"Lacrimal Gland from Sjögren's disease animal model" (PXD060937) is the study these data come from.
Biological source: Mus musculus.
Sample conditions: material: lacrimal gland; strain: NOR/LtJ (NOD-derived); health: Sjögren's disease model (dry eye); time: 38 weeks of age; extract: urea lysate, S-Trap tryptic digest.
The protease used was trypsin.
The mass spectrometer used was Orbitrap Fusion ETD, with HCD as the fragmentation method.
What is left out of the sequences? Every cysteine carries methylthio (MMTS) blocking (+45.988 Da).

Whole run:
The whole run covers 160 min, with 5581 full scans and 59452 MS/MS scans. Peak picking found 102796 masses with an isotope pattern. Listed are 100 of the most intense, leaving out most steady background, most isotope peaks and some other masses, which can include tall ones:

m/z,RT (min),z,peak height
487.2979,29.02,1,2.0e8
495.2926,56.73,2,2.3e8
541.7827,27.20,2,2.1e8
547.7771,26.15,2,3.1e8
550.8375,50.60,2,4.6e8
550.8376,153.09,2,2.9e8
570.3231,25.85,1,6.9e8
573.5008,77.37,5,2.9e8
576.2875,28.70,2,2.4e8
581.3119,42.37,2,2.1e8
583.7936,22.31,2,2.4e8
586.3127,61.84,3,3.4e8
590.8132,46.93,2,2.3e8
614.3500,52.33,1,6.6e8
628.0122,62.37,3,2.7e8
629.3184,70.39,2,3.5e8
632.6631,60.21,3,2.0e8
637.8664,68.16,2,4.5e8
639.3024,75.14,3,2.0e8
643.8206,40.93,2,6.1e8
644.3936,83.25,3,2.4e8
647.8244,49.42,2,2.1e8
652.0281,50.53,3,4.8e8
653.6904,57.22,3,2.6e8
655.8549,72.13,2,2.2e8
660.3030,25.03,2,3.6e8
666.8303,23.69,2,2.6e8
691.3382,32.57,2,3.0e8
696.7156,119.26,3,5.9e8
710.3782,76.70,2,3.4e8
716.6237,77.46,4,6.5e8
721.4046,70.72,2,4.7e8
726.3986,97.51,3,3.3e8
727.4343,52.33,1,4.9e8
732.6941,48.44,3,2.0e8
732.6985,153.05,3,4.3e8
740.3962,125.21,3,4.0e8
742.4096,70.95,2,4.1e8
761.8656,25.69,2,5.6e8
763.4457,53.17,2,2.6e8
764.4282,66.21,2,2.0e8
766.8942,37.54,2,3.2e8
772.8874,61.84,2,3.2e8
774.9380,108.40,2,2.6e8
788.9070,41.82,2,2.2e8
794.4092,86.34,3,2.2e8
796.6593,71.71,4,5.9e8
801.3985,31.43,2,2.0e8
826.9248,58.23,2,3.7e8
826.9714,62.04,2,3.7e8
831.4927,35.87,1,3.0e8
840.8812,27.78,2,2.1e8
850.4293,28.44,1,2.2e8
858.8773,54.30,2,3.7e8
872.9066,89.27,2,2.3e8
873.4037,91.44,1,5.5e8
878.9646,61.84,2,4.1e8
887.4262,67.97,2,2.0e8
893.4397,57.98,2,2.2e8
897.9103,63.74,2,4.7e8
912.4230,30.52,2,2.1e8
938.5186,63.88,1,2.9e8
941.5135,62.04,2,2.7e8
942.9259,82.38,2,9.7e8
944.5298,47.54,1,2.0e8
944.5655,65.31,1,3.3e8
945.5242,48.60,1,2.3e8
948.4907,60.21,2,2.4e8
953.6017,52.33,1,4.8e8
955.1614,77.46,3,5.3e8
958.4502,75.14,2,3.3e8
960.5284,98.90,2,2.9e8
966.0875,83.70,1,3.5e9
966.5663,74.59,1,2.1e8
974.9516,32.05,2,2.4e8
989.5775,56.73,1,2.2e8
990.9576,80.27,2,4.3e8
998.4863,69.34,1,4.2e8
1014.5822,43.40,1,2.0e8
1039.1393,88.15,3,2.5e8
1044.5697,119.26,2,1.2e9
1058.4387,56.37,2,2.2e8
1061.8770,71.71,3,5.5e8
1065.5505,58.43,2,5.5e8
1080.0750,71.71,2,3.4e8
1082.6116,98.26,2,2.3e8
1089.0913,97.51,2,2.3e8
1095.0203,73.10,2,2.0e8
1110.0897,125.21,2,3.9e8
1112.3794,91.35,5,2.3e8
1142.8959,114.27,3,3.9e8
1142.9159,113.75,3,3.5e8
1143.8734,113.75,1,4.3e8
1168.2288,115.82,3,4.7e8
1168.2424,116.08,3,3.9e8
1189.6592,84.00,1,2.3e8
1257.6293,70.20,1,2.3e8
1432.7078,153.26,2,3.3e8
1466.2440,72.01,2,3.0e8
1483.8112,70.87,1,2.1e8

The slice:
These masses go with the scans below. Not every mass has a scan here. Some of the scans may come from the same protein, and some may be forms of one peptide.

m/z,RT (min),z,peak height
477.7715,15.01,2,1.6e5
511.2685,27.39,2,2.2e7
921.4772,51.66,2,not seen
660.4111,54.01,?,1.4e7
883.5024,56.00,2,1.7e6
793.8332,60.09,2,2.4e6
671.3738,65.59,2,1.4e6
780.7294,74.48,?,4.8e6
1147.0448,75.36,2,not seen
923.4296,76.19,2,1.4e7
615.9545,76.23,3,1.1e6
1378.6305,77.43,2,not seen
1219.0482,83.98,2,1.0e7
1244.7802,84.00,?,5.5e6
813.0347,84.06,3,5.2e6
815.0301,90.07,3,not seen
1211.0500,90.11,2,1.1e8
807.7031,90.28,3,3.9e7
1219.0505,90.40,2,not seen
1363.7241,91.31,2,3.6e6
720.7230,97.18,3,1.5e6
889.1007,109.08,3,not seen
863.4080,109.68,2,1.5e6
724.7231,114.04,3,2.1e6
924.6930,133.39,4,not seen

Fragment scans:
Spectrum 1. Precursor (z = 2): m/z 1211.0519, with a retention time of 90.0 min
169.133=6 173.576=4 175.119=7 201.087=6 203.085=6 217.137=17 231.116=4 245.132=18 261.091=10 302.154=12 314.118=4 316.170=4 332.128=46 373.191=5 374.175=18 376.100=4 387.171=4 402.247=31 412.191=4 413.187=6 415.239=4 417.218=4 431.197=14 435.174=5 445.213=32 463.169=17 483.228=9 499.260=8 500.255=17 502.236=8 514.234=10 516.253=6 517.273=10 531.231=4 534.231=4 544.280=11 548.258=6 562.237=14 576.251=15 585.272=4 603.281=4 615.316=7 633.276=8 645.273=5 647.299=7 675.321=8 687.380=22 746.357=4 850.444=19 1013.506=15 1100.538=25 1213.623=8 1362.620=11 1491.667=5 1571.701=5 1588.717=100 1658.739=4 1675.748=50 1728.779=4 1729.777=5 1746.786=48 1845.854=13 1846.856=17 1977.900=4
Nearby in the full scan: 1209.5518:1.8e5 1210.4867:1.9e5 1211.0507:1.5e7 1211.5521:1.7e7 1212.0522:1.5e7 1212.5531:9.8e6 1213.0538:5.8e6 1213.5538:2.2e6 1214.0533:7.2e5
Assigned peaks: 175.12 is y1 | 402.25 is y3 | 517.27 is y4 | 687.38 is y6 | 850.44 is y7 | 1013.51 is y8 | 1100.54 is y9 | 1213.62 is y10 | 1362.62 is y11 | 1491.67 is y12 | 1588.72 is y13 | 1675.75 is y14 | 1746.79 is y15 | 1845.85 is y16 | 245.13 is b2 | 374.18 is b3 | 445.21 is b4 | 576.25 is b5 | 675.32 is b6 | 746.36 is b7 | 499.26 is y4-H2O | 1571.70 is y13-NH3 | 1728.78 is y15-H2O | 217.14 is a2 | 417.22 is a4 | 548.26 is a5 | 201.09 is internal-EA | 203.09 is internal-AM | 231.12 is internal-MV | 261.09 is internal-ME | 302.15 is internal-AMV | 314.12 is internal-MEA-H2O | 332.13 is internal-MEA | 373.19 is internal-AMVA | 376.10 is internal-PEC | 431.20 is internal-EAMV | 463.17 is internal-MEAM | 1729.78 is y15-H2O iso1 | 1846.86 is y16 iso1
Peptide call: IMEAMVASPECLSYYGLDNIR (confident)
From: Secretoglobin family 2B member 20 (Scgb2b20, Q9JI02)

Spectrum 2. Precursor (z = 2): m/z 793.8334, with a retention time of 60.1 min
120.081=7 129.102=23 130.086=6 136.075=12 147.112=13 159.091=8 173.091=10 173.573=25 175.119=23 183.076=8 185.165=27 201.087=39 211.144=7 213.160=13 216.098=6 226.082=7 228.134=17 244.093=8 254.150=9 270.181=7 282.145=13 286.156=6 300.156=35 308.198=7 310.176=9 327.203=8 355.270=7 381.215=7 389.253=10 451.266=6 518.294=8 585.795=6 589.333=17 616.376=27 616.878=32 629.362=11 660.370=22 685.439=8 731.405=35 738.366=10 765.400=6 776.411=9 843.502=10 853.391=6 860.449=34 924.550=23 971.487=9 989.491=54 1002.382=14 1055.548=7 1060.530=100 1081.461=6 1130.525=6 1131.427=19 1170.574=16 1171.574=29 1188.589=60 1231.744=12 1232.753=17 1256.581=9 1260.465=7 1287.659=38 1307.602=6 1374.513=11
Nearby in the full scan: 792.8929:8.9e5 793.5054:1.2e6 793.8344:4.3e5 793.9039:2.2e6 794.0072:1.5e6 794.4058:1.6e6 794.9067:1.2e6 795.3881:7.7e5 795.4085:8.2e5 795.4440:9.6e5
Assigned peaks: 147.11 is y1 | 310.18 is y2 | 738.37 is y5 | 853.39 is y6 | 1002.38 is y7 | 1131.43 is y8 | 1260.47 is y9 | 1374.51 is y10 | 213.16 is b2 | 327.20 is b3 | 129.10 is y1-H2O | 130.09 is y1-NH3 | 185.17 is a2 | 136.08 is imm(Y) | 159.09 is imm(W)
Peptide call: VLNEECDQNWYK (confident)
From: Growth factor receptor-bound protein 2 (Grb2, Q60631)
Probable second peptide in the scan: EAVVQAEEAAAEITR [z=2] - 175.12 is y1 | 201.09 is b2 | 300.16 is b3 | 389.25 is y3 | 518.29 is y4 | 589.33 is y5 | 660.37 is y6 | 731.41 is y7 | 860.45 is y8 | 989.49 is y9 | 1060.53 is y10 | 1188.59 is y11 | 1287.66 is y12

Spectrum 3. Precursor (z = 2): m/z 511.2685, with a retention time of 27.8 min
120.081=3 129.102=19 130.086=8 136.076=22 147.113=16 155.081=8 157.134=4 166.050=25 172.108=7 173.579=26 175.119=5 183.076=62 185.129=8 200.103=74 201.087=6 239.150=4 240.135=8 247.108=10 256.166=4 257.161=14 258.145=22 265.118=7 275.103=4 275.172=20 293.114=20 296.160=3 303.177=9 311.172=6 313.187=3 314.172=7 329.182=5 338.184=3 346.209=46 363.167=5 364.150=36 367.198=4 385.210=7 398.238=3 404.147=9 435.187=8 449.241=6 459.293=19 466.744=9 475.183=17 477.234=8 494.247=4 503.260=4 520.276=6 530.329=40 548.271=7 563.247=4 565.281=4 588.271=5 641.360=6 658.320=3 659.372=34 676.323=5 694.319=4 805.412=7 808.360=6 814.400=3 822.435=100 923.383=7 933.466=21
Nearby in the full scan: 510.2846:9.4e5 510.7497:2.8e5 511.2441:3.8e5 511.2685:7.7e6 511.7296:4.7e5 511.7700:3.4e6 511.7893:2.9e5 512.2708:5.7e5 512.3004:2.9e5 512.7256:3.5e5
Assigned peaks: 147.11 is y1 | 275.17 is y2 | 346.21 is y3 | 459.29 is y4 | 530.33 is y5 | 659.37 is y6 | 822.44 is y7 | 200.10 is b2 | 363.17 is b3 | 563.25 is b5 | 676.32 is b6 | 129.10 is y1-H2O | 130.09 is y1-NH3 | 257.16 is y2-H2O | 258.15 is y2-NH3 | 329.18 is y3-NH3 | 641.36 is y6-H2O | 805.41 is y7-NH3 | 933.47 is y8-NH3 | 466.74 is y8-H2O^2 | 183.08 is b2-NH3 | 475.18 is b4-NH3 | 658.32 is b6-H2O | 172.11 is a2 | 157.13 is internal-AL-CO | 185.13 is internal-AL | 201.09 is internal-EA | 256.17 is internal-ALA | 265.12 is internal-YE-CO | 275.10 is internal-YE-H2O | 293.11 is internal-YE | 296.16 is internal-EAL-H2O | 313.19 is internal-LAQ | 314.17 is internal-EAL | 364.15 is internal-YEA | 385.21 is internal-EALA | 477.23 is internal-YEAL | 136.08 is imm(Y)
Peptide call: AQYEALAQK (confident)
From: Keratin, type I cytoskeletal 18 (Krt18, P05784) (or a close relative)

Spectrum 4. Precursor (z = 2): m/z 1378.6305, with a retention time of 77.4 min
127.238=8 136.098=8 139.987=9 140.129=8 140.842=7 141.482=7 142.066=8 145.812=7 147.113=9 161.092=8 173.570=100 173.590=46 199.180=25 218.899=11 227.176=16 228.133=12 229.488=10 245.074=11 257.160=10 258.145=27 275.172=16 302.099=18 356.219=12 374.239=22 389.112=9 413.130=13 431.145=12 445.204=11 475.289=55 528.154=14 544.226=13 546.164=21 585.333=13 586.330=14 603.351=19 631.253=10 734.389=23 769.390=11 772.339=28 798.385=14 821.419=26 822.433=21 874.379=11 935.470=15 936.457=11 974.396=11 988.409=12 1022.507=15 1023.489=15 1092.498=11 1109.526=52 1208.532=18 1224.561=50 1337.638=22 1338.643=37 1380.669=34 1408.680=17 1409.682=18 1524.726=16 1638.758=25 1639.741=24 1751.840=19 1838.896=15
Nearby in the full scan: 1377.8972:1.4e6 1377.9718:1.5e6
Assigned peaks: 147.11 is y1 | 275.17 is y2 | 374.24 is y3 | 475.29 is y4 | 603.35 is y5 | 734.39 is y6 | 821.42 is y7 | 935.47 is y8 | 1022.51 is y9 | 1109.53 is y10 | 1224.56 is y11 | 1337.64 is y12 | 1408.68 is y13 | 227.18 is b2 | 356.22 is b3 | 772.34 is b7 | 257.16 is y2-H2O | 258.15 is y2-NH3 | 585.33 is y5-H2O | 1092.50 is y10-NH3 | 199.18 is a2 | 228.13 is internal-LN | 302.10 is internal-EDG | 431.15 is internal-EDGE | 1409.68 is y13 iso1
Peptide call: LLEDGEDFSLNDALDSSNSMQTVQK (confident)
From: Keratin, type I cytoskeletal 18 (Krt18, P05784) (or a close relative)

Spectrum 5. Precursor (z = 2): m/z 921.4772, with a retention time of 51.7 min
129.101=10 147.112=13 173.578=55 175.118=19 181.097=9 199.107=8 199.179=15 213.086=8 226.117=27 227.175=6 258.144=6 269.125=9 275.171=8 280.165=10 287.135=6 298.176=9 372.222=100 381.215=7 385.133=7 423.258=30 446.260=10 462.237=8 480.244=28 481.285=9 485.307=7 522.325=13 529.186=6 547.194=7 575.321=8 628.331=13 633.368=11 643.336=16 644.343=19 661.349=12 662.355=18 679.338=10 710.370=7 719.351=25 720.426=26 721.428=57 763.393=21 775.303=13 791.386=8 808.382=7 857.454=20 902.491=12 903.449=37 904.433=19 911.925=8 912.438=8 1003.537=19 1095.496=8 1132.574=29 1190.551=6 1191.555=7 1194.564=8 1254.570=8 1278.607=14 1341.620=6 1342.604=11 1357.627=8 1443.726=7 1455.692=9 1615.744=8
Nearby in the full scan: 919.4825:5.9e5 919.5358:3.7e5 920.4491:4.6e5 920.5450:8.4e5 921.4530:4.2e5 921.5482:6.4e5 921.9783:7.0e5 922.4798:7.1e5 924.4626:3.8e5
Assigned peaks: 147.11 is y1 | 275.17 is y2 | 372.22 is y3 | 485.31 is y4 | 902.49 is y9 | 1003.54 is y10 | 1132.57 is y11 | 1443.73 is y14 | 808.38 is y16^2 | 227.18 is b2 | 710.37 is b7 | 129.10 is y1-H2O | 258.14 is y2-NH3 | 381.22 is b4-H2O | 199.18 is a2 | 385.13 is internal-N[Deamidated]GPD
Peptide call: LLN[Deamidated]GPDVETGTSTAIPQK (confident)
From: GDT1 family protein (Tmem165, B2RUD1)

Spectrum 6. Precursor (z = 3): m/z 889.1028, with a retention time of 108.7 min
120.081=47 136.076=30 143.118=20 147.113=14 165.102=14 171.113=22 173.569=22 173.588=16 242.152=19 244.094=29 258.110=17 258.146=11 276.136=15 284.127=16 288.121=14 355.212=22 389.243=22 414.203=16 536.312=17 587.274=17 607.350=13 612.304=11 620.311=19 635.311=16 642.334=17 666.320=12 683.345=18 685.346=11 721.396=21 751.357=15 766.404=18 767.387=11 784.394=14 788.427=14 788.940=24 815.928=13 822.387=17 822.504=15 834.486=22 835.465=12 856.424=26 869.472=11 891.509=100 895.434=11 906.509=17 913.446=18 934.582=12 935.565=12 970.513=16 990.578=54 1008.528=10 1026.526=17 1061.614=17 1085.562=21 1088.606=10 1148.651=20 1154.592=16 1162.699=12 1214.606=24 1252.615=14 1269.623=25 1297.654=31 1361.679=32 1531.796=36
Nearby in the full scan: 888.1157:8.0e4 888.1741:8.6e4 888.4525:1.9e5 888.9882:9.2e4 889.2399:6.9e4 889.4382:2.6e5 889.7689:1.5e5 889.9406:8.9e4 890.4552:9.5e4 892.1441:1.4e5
Assigned peaks: 147.11 is y1 | 389.24 is y3 | 536.31 is y4 | 607.35 is y5 | 721.40 is y6 | 834.49 is y7 | 891.51 is y8 | 990.58 is y9 | 1061.61 is y10 | 1148.65 is y11 | 1297.65 is y12 | 171.11 is b2 | 414.20 is b4 | 612.30 is b6 | 683.35 is b7 | 784.39 is b8 | 913.45 is b9 | 1026.53 is b10 | 1154.59 is b11 | 1269.62 is b12 | 258.15 is y2-H2O | 666.32 is b7-NH3 | 895.43 is b9-H2O | 1008.53 is b10-H2O | 143.12 is a2 | 242.15 is internal-IQ | 244.09 is internal-EN | 120.08 is imm(F)
Peptide call: AVENPTATEIQDVCSAVGLNAFLEK (confident)
From: Signal recognition particle 19 kDa protein (Q8BZ07)

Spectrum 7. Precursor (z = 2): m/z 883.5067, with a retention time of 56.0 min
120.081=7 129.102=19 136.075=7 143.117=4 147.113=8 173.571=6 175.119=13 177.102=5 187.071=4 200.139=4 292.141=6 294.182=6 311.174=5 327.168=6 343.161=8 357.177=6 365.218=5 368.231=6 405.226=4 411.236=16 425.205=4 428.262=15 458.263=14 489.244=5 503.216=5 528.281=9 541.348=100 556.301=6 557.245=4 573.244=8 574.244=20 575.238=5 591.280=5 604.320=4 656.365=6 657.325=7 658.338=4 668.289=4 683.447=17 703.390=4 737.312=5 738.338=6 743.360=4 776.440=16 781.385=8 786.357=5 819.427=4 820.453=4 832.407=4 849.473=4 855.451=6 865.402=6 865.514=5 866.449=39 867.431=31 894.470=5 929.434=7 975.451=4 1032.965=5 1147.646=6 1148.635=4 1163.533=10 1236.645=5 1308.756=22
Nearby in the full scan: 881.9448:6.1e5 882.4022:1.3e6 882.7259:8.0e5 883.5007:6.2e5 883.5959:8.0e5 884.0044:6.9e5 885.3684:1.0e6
Assigned peaks: 147.11 is y1 | 683.45 is y6 | 1308.76 is y12 | 458.26 is b4 | 129.10 is y1-H2O
Peptide call: SLKEPSQEALPVNLLK (tentative)
From: Potassium channel tetramerisation domain containing 14 (Kctd14, A0A0U1RNG7), if the peptide is right

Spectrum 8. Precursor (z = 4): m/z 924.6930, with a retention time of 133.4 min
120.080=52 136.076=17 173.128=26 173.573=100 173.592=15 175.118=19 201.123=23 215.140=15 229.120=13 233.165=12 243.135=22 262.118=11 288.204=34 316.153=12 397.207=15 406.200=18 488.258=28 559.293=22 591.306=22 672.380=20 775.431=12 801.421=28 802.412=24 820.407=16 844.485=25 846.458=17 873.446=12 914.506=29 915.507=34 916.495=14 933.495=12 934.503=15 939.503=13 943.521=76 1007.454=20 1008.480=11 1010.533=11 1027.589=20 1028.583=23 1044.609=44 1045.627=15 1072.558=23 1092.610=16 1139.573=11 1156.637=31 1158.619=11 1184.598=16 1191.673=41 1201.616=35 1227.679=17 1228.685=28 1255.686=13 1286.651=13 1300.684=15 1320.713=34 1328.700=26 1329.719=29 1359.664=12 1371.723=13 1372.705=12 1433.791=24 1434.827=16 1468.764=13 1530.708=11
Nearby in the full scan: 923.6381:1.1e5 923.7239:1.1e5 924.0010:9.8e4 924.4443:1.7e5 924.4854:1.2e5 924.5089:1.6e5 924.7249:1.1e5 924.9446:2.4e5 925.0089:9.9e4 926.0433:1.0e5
Assigned peaks: 175.12 is y1 | 288.20 is y2 | 591.31 is y5 | 775.43 is y7 | 846.46 is y8 | 943.52 is y9 | 1072.56 is y10 | 1201.62 is y11 | 1300.68 is y12 | 1371.72 is y13 | 201.12 is b2 | 1007.45 is b9 | 1184.60 is y11-NH3 | 873.45 is y16-NH3^2 | 1139.57 is y21-H2O^2 | 173.13 is a2 | 316.15 is internal-SDI | 120.08 is imm(F)
Peptide call: TVCTDITNLMFNFLASDFLMAVEEPAAITSDIR at M+1 (fairly confident)
From: E3 UFM1-protein ligase 1 (Ufl1, Q8CCJ3)

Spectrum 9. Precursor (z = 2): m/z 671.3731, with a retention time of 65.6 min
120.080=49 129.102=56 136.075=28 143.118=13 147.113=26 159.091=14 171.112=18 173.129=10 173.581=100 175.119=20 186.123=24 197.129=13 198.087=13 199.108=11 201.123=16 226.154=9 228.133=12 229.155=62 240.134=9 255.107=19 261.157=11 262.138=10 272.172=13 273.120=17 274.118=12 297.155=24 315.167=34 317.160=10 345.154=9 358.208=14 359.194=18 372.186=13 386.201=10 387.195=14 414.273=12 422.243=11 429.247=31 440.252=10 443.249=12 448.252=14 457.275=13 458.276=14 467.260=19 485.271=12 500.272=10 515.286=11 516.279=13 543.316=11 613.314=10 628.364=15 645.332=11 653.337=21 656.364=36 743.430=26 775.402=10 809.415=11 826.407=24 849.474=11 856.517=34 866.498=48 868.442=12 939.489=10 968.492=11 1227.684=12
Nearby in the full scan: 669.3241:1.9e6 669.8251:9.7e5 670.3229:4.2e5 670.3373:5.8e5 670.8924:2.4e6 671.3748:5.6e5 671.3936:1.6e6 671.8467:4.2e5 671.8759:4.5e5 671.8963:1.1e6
Assigned peaks: 147.11 is y1 | 262.14 is y2 | 359.19 is y3 | 656.36 is y6 | 866.50 is y8 | 129.10 is y1-H2O | 849.47 is y8-NH3 | 274.12 is b3-H2O | 345.15 is b4-H2O | 120.08 is imm(F)
Peptide call: FGSAIPIPSLPDK (fairly confident)
From: Sorting nexin-9 (Snx9, Q91VH2)
Probable second peptide in the scan: LGGSAVISLEGKPL [z=2] - 171.11 is b2 | 228.13 is b3 | 229.16 is y2 | 315.17 is b4 | 386.20 is b5 | 414.27 is y4 | 485.27 is b6 | 543.32 is y5 | 743.43 is y7 | 856.52 is y8

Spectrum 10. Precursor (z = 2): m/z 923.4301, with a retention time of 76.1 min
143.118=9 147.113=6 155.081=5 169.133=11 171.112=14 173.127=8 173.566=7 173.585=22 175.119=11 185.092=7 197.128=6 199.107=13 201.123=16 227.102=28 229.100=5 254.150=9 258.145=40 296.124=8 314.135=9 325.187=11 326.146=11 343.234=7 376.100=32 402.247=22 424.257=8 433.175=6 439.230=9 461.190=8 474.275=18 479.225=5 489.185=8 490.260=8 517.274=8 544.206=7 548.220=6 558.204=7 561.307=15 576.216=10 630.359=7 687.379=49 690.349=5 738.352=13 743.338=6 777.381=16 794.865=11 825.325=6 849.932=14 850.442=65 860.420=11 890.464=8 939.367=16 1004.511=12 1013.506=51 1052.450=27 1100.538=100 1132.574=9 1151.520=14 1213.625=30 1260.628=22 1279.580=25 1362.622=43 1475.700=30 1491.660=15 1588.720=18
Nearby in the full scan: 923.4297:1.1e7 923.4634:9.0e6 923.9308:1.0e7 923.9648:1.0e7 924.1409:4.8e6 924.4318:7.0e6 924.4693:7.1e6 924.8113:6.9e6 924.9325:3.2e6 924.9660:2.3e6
Compared with scan 1, this peptide measures about 575.24 Da lighter. Recurring here: scan 1's y6, y7, y8, y9, y10, y11, y12 and y13. Shifted by that mass: scan 1's b7 to 171.11 (b2 here).
Assigned peaks: 175.12 is y1 | 402.25 is y3 | 517.27 is y4 | 630.36 is y5 | 687.38 is y6 | 850.44 is y7 | 1013.51 is y8 | 1100.54 is y9 | 1213.63 is y10 | 1362.62 is y11 | 1491.66 is y12 | 1588.72 is y13 | 794.87 is y13^2 | 171.11 is b2 | 258.15 is b3 | 143.12 is a2 | 173.13 is internal-LS-CO | 185.09 is internal-SP | 199.11 is internal-PE-CO | 201.12 is internal-LS | 227.10 is internal-PE | 296.12 is internal-SPE-H2O | 314.14 is internal-SPE | 376.10 is internal-PEC | 489.19 is internal-PECL | 576.22 is internal-PECLS
Peptide call: VASPECLSYYGLDNIR (confident)
From: Secretoglobin family 2B member 20 (Scgb2b20, Q9JI02)

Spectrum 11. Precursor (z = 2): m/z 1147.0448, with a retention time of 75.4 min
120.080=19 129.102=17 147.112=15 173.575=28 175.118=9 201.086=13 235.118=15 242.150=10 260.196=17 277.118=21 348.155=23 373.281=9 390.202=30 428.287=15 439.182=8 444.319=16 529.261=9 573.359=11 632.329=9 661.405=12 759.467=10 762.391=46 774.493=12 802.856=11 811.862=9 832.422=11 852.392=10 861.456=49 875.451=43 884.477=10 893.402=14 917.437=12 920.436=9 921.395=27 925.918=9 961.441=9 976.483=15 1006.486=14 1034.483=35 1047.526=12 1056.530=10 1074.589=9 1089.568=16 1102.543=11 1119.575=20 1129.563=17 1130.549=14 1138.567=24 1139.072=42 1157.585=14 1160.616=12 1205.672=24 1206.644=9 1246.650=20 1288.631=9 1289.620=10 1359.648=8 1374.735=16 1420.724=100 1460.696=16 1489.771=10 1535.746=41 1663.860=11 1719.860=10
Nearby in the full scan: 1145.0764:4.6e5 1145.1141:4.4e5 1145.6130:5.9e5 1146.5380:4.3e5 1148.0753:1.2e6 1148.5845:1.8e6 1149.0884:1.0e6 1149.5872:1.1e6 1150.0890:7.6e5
Assigned peaks: -
Peptide call: no confident match
A peptide near this m/z would explain some peaks: EAFLNTEDKGDSLDSVEALIK [z=2] - 147.11 is y1 | 201.09 is b2 | 260.20 is y2 | 348.16 is b3 | 373.28 is y3 | 444.32 is y4 | 573.36 is y5 | 1246.65 is y12 | 1489.77 is y14 | 1719.86 is y16

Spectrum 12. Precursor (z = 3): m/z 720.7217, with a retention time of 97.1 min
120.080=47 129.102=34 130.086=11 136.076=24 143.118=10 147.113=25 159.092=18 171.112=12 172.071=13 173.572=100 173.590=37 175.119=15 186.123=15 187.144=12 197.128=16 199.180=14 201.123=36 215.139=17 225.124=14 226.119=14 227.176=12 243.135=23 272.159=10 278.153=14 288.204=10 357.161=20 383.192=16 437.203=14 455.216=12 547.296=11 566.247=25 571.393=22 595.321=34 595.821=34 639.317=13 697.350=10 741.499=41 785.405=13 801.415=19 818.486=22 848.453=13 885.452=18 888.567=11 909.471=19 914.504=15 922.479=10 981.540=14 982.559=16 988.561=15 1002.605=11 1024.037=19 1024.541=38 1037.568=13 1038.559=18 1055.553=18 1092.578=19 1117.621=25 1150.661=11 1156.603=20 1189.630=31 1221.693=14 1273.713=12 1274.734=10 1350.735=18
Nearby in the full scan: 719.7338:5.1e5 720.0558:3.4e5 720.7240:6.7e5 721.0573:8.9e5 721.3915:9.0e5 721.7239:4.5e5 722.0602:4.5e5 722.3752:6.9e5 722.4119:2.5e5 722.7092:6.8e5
Assigned peaks: 147.11 is y1 | 278.15 is y2 | 909.47 is y7 | 1037.57 is y8 | 1150.66 is y9 | 1221.69 is y10 | 1350.74 is y11 | 1024.04 is y17^2 | 225.12 is b2 | 129.10 is y1-H2O | 130.09 is y1-NH3 | 197.13 is a2 | 120.08 is imm(F) | 1024.54 is y17^2 iso1
Peptide call: LQ[Ammonia-loss]LETEIEALKEELLFMK (leaning)
From: Keratin, type I cytoskeletal 18 (Krt18, P05784) (or a close relative), if the peptide is right

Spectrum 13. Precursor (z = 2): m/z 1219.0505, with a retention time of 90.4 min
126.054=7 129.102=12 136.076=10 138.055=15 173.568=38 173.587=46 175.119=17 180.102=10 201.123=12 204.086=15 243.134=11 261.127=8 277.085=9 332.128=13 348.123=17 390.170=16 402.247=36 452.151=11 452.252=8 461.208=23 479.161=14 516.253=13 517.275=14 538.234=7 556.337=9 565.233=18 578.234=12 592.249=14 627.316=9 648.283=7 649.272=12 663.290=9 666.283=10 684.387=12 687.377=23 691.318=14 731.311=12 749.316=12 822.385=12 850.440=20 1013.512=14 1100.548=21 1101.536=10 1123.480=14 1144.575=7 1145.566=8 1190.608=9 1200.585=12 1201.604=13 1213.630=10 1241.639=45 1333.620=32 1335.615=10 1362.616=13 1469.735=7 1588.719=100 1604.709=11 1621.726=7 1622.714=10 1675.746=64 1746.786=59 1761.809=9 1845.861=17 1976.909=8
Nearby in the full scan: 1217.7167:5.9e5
Against scan 1, this peptide measures about 16.00 Da heavier. The peaks in common include scan 1's y8, y9, y10, y11, y13, y14, y15 and y16. Moved by the same mass: that scan's b2 to 261.13, b3 to 390.17, b4 to 461.21, b5 to 592.25, b6 to 691.32.
Assigned peaks: 175.12 is y1 | 402.25 is y3 | 517.28 is y4 | 687.38 is y6 | 850.44 is y7 | 1013.51 is y8 | 1100.55 is y9 | 1213.63 is y10 | 1362.62 is y11 | 1588.72 is y13 | 1675.75 is y14 | 1746.79 is y15 | 1845.86 is y16 | 1976.91 is y17 | 261.13 is b2 | 390.17 is b3 | 461.21 is b4 | 592.25 is b5 | 691.32 is b6 | 627.32 is b6-CH4SO | 201.12 is internal-LS | 277.09 is internal-M[Oxidation]E | 332.13 is internal-EAM | 348.12 is internal-M[Oxidation]EA | 479.16 is internal-M[Oxidation]EAM | 136.08 is imm(Y)
Peptide call: IM[Oxidation]EAMVASPECLSYYGLDNIR (confident)
From: Secretoglobin family 2B member 20 (Scgb2b20, Q9JI02)

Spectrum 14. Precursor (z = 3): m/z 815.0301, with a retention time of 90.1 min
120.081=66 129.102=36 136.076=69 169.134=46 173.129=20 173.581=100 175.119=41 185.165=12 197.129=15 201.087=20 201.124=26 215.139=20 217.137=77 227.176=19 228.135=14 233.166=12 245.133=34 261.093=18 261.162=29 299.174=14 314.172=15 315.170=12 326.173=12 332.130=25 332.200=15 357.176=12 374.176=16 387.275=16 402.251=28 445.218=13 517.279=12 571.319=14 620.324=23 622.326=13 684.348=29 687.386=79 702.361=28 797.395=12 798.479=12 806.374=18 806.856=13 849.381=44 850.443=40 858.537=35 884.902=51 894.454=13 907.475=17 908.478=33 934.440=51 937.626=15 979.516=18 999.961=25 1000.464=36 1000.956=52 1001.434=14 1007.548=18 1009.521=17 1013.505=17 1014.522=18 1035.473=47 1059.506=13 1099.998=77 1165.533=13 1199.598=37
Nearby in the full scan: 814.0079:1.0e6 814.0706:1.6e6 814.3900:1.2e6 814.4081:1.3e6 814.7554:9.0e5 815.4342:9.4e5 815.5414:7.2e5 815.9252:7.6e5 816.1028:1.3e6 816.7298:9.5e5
Against scan 1, this peptide measures about 21.98 Da heavier. Shared peaks include that scan's b3, b4, y1, y3, y4, y6, y7 and y8.
Assigned peaks: 175.12 is y1 | 402.25 is y3 | 517.28 is y4 | 687.39 is y6 | 850.44 is y7 | 1013.51 is y8 | 849.38 is y14^2 | 884.90 is y15^2 | 934.44 is y16^2 | 999.96 is y17^2 | 1035.47 is y18^2 | 1100.00 is y19^2 | 1165.53 is y20^2 | 245.13 is b2 | 374.18 is b3 | 445.22 is b4 | 217.14 is a2 | 332.13 is internal-MEA | 136.08 is imm(Y) | 1000.46 is y17^2 iso1
Peptide call: IMEAMVASPECLSYYGLDNIR with a sodium ion in place of a proton (+21.982 Da); the site is not settled (fairly confident)
From: Secretoglobin family 2B member 20 (Scgb2b20, Q9JI02)

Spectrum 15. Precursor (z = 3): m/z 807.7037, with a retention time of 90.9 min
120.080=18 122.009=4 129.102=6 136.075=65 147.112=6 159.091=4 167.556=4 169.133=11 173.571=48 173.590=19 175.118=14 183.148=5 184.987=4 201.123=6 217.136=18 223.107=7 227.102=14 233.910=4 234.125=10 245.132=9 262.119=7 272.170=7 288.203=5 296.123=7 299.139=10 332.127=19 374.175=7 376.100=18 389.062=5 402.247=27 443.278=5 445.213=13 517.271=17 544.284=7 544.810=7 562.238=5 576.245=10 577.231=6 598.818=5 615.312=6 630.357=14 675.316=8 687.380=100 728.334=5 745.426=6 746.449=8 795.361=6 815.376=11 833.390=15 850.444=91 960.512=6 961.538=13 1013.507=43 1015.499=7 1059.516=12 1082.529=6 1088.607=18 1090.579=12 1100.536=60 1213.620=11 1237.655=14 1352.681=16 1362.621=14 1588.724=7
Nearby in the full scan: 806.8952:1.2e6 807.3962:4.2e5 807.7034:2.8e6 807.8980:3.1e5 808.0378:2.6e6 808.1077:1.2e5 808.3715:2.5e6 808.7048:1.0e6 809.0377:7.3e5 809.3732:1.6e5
Same neutral mass as scan 1, at another charge. The peaks in common include that scan's y4, y6, y7, y8, y9, y10, y11 and y13.
Assigned peaks: 175.12 is y1 | 288.20 is y2 | 402.25 is y3 | 517.27 is y4 | 630.36 is y5 | 687.38 is y6 | 850.44 is y7 | 1013.51 is y8 | 1100.54 is y9 | 1213.62 is y10 | 1362.62 is y11 | 1588.72 is y13 | 245.13 is b2 | 374.18 is b3 | 445.21 is b4 | 576.25 is b5 | 675.32 is b6 | 833.39 is b8 | 1082.53 is y9-H2O | 815.38 is b8-H2O | 217.14 is a2 | 201.12 is internal-LS | 227.10 is internal-PE | 332.13 is internal-MEA | 376.10 is internal-PEC | 136.08 is imm(Y)
Peptide call: IMEAMVASPECLSYYGLDNIR (confident)
From: Secretoglobin family 2B member 20 (Scgb2b20, Q9JI02)

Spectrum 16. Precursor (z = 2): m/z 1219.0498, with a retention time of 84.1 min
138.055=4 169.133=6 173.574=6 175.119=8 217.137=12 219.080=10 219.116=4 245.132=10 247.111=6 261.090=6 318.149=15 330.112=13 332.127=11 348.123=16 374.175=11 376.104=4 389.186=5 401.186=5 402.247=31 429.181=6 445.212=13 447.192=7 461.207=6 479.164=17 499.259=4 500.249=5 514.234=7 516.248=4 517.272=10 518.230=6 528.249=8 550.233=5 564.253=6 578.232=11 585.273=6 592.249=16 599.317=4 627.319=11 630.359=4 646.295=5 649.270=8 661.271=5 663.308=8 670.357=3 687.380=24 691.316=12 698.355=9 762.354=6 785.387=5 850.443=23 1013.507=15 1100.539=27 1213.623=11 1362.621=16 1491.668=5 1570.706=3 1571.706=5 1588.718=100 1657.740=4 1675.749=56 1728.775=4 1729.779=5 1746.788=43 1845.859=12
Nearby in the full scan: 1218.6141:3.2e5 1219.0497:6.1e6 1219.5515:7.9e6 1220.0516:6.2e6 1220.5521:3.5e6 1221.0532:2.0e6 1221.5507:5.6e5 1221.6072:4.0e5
The same precursor as scan 13, but 6 min earlier. A modification may sit on another residue here, which would move the fragments between the two sites. The peaks in common include that scan's y8, y9, y10, y11, y13, y14, y15 and y16.
Assigned peaks: 175.12 is y1 | 402.25 is y3 | 517.27 is y4 | 630.36 is y5 | 687.38 is y6 | 850.44 is y7 | 1013.51 is y8 | 1100.54 is y9 | 1213.62 is y10 | 1362.62 is y11 | 1491.67 is y12 | 1588.72 is y13 | 1675.75 is y14 | 1746.79 is y15 | 1845.86 is y16 | 245.13 is b2 | 374.18 is b3 | 445.21 is b4 | 592.25 is b5 | 691.32 is b6 | 762.35 is b7 | 499.26 is y4-H2O | 500.25 is y4-NH3 | 670.36 is y6-NH3 | 1570.71 is y13-H2O | 1657.74 is y14-H2O | 1728.78 is y15-H2O | 528.25 is b5-CH4SO | 627.32 is b6-CH4SO | 698.36 is b7-CH4SO | 785.39 is b8-CH4SO | 217.14 is a2 | 564.25 is a5 | 219.08 is internal-AM[Oxidation] | 219.12 is internal-M[Oxidation]V-CO | 247.11 is internal-M[Oxidation]V | 261.09 is internal-ME | 318.15 is internal-AM[Oxidation]V | 330.11 is internal-EAM[Oxidation]-H2O | 332.13 is internal-MEA | 348.12 is internal-EAM[Oxidation] | 389.19 is internal-AM[Oxidation]VA | 447.19 is internal-EAM[Oxidation]V | 479.16 is internal-MEAM[Oxidation] | 1571.71 is y13-H2O iso1 | 1729.78 is y15-H2O iso1
Peptide call: IMEAM[Oxidation]VASPECLSYYGLDNIR (confident)
From: Secretoglobin family 2B member 20 (Scgb2b20, Q9JI02)

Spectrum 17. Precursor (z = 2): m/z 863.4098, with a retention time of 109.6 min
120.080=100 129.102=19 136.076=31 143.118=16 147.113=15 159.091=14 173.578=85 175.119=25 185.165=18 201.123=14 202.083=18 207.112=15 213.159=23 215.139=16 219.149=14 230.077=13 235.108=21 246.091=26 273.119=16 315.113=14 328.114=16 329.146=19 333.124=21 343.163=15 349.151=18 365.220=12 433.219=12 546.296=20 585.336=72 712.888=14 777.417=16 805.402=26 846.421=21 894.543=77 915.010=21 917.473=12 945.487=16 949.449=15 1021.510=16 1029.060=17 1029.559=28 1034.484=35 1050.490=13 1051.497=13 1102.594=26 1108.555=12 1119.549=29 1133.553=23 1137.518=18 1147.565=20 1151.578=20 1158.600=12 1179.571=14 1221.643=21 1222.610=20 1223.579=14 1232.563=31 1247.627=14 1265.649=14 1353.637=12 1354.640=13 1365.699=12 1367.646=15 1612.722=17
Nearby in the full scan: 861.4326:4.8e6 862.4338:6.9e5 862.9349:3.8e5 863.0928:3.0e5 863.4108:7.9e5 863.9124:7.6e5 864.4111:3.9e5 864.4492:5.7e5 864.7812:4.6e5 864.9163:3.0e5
Assigned peaks: -
Peptide call: no peptide assigned

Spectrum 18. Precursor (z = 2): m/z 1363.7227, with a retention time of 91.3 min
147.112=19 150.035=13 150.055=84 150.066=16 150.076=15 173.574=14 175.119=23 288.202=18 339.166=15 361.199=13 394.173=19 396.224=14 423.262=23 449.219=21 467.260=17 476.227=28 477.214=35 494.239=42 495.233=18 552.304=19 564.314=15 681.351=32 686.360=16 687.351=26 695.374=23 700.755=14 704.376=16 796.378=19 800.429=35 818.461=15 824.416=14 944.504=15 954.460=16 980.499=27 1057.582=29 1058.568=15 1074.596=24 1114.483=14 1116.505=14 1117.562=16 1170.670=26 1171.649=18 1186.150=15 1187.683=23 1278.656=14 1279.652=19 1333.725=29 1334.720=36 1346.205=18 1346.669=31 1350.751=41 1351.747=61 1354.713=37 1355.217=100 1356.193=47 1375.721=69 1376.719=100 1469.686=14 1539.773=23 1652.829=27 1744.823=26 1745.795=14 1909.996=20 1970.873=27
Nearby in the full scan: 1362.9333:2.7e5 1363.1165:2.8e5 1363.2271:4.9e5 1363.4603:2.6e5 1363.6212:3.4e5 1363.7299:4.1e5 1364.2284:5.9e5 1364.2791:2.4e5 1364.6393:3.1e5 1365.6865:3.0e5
Assigned peaks: 147.11 is y1 | 423.26 is y3 | 552.30 is y4 | 681.35 is y5 | 796.38 is y6 | 980.50 is y8 | 1279.65 is y11 | 1376.72 is y12 | 1539.77 is y13 | 1652.83 is y14 | 1910.00 is y17 | 494.24 is b4 | 704.38 is b6 | 1074.60 is b10 | 1187.68 is b11 | 1350.75 is b12 | 339.17 is b3-H2O | 476.23 is b4-H2O | 477.21 is b4-NH3 | 686.36 is b6-H2O | 687.35 is b6-NH3 | 800.43 is b7-NH3 | 1057.58 is b10-NH3 | 1170.67 is b11-NH3 | 1333.73 is b12-NH3 | 1354.71 is parent-H2O^2 | 1355.22 is parent-NH3^2 | 1334.72 is b12-NH3 iso1 | 1351.75 is b12 iso1
Peptide call: QVEHPLLSGLLYPGLQ[Deamidated]ALDEEYLK (fairly confident)
From: Tyrosine--tRNA ligase, cytoplasmic (Yars1, Q91WQ3)

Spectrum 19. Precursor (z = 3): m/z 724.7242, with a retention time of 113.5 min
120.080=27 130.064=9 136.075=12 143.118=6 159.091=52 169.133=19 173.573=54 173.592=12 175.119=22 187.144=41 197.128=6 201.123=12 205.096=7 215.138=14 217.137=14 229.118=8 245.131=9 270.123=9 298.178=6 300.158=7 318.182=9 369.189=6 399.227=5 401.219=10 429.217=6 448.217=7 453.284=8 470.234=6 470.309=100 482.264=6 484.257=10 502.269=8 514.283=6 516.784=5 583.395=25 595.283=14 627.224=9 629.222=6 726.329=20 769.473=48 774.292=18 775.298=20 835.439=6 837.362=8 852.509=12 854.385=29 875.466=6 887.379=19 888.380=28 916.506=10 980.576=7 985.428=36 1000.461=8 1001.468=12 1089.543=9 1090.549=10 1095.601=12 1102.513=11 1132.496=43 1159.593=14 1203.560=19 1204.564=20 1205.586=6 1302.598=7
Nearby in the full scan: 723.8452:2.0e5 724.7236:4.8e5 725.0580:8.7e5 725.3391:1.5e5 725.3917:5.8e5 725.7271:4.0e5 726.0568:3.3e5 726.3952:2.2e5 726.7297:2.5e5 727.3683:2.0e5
Assigned peaks: 175.12 is y1 | 470.31 is y4 | 583.40 is y5 | 769.47 is y6 | 916.51 is y7 | 1159.59 is y9 | 215.14 is b2 | 401.22 is b3 | 502.27 is b4 | 453.28 is y4-NH3 | 852.51 is y7-CH4SO | 1095.60 is y9-CH4SO | 197.13 is b2-H2O | 484.26 is b4-H2O | 187.14 is a2 | 300.16 is internal-LDA | 399.23 is internal-VLDA | 159.09 is imm(W)
Peptide call: TLWTVLDAIDQM[Oxidation]WLPVVR (confident)
From: Phosphoglycerate mutase 1 (Pgam1, Q9DBJ1)
Probable second peptide in the scan: LMTTILFSSECR [z=2] - 245.13 is b2 | 627.22 is y5 | 774.29 is y6 | 887.38 is y7 | 1000.46 is y8

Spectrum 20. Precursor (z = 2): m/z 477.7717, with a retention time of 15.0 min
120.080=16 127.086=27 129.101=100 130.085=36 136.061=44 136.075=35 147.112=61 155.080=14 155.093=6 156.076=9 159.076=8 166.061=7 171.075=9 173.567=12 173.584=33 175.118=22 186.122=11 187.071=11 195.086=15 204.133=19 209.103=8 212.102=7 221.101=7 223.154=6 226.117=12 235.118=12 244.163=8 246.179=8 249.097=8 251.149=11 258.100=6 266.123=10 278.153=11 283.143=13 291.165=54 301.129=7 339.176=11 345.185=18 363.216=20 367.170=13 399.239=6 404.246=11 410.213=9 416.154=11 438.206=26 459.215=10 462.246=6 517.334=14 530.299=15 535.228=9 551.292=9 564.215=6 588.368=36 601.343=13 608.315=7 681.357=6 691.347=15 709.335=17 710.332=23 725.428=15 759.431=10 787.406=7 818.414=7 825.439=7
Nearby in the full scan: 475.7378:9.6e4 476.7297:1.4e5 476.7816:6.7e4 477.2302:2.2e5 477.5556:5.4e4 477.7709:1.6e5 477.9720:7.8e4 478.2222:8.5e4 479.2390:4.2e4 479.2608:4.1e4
Assigned peaks: 147.11 is y1 | 246.18 is y2 | 404.25 is y4 | 517.33 is y5 | 588.37 is y6 | 725.43 is y7 | 363.22 is y7^2 | 159.08 is b2 | 367.17 is b4 | 438.21 is b5 | 551.29 is b6 | 608.32 is b7 | 129.10 is y1-H2O | 130.09 is y1-NH3 | 212.10 is b3-H2O | 691.35 is b8-H2O | 339.18 is a4 | 410.21 is a5
Peptide call: ASAHAIGTVK (confident)
From: cAMP-dependent protein kinase type II-beta regulatory subunit (Prkar2b, P31324)

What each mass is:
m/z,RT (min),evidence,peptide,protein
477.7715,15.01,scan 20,ASAHAIGTVK,Prkar2b
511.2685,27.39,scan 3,AQYEALAQK,Krt18 (or a close relative)
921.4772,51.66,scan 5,LLN[Deamidated]GPDVETGTSTAIPQK,Tmem165
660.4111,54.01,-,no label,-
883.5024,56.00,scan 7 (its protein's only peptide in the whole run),SLKEPSQEALPVNLLK (uncertain),"Kctd14, if the peptide is right (rests on one peptide)"
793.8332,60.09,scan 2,VLNEECDQNWYK,Grb2
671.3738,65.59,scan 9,FGSAIPIPSLPDK,Snx9
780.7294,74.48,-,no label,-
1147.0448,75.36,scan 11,no label,-
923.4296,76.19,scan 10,VASPECLSYYGLDNIR,Scgb2b20
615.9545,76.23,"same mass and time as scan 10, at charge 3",VASPECLSYYGLDNIR,Scgb2b20
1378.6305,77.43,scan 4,LLEDGEDFSLNDALDSSNSMQTVQK,Krt18 (or a close relative)
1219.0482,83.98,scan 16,IMEAM[Oxidation]VASPECLSYYGLDNIR,Scgb2b20
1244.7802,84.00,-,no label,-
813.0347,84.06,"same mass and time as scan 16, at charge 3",IMEAM[Oxidation]VASPECLSYYGLDNIR,Scgb2b20
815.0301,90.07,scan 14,"IMEAMVASPECLSYYGLDNIR plus a sodium ion in place of a proton (+21.982 Da), site not determined",Scgb2b20
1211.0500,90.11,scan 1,IMEAMVASPECLSYYGLDNIR,Scgb2b20
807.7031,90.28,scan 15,IMEAMVASPECLSYYGLDNIR,Scgb2b20
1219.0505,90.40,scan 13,IM[Oxidation]EAMVASPECLSYYGLDNIR,Scgb2b20
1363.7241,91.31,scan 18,QVEHPLLSGLLYPGLQ[Deamidated]ALDEEYLK,Yars1
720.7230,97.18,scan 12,LQ[Ammonia-loss]LETEIEALKEELLFMK (uncertain),"Krt18 (or a close relative), if the peptide is right"
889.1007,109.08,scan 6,AVENPTATEIQDVCSAVGLNAFLEK,Signal recognition particle 19 kDa protein (Q8BZ07)
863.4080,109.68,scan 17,no label,-
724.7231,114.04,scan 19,TLWTVLDAIDQM[Oxidation]WLPVVR,Pgam1
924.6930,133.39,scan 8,TVCTDITNLMFNFLASDFLMAVEEPAAITSDIR at M+1,Ufl1

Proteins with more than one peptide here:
- Scans 1, 10, 13, 14, 15 and 16: 2 peptides of Secretoglobin family 2B member 20 (Scgb2b20, Q9JI02). These scans cover residues 80-100 of its 112 residues.
- Scans 3 and 4: 2 peptides of Keratin, type I cytoskeletal 18 (Krt18, P05784). These scans cover residues 247-255 and 376-400 of its 423 residues. Scan 12 may belong here too.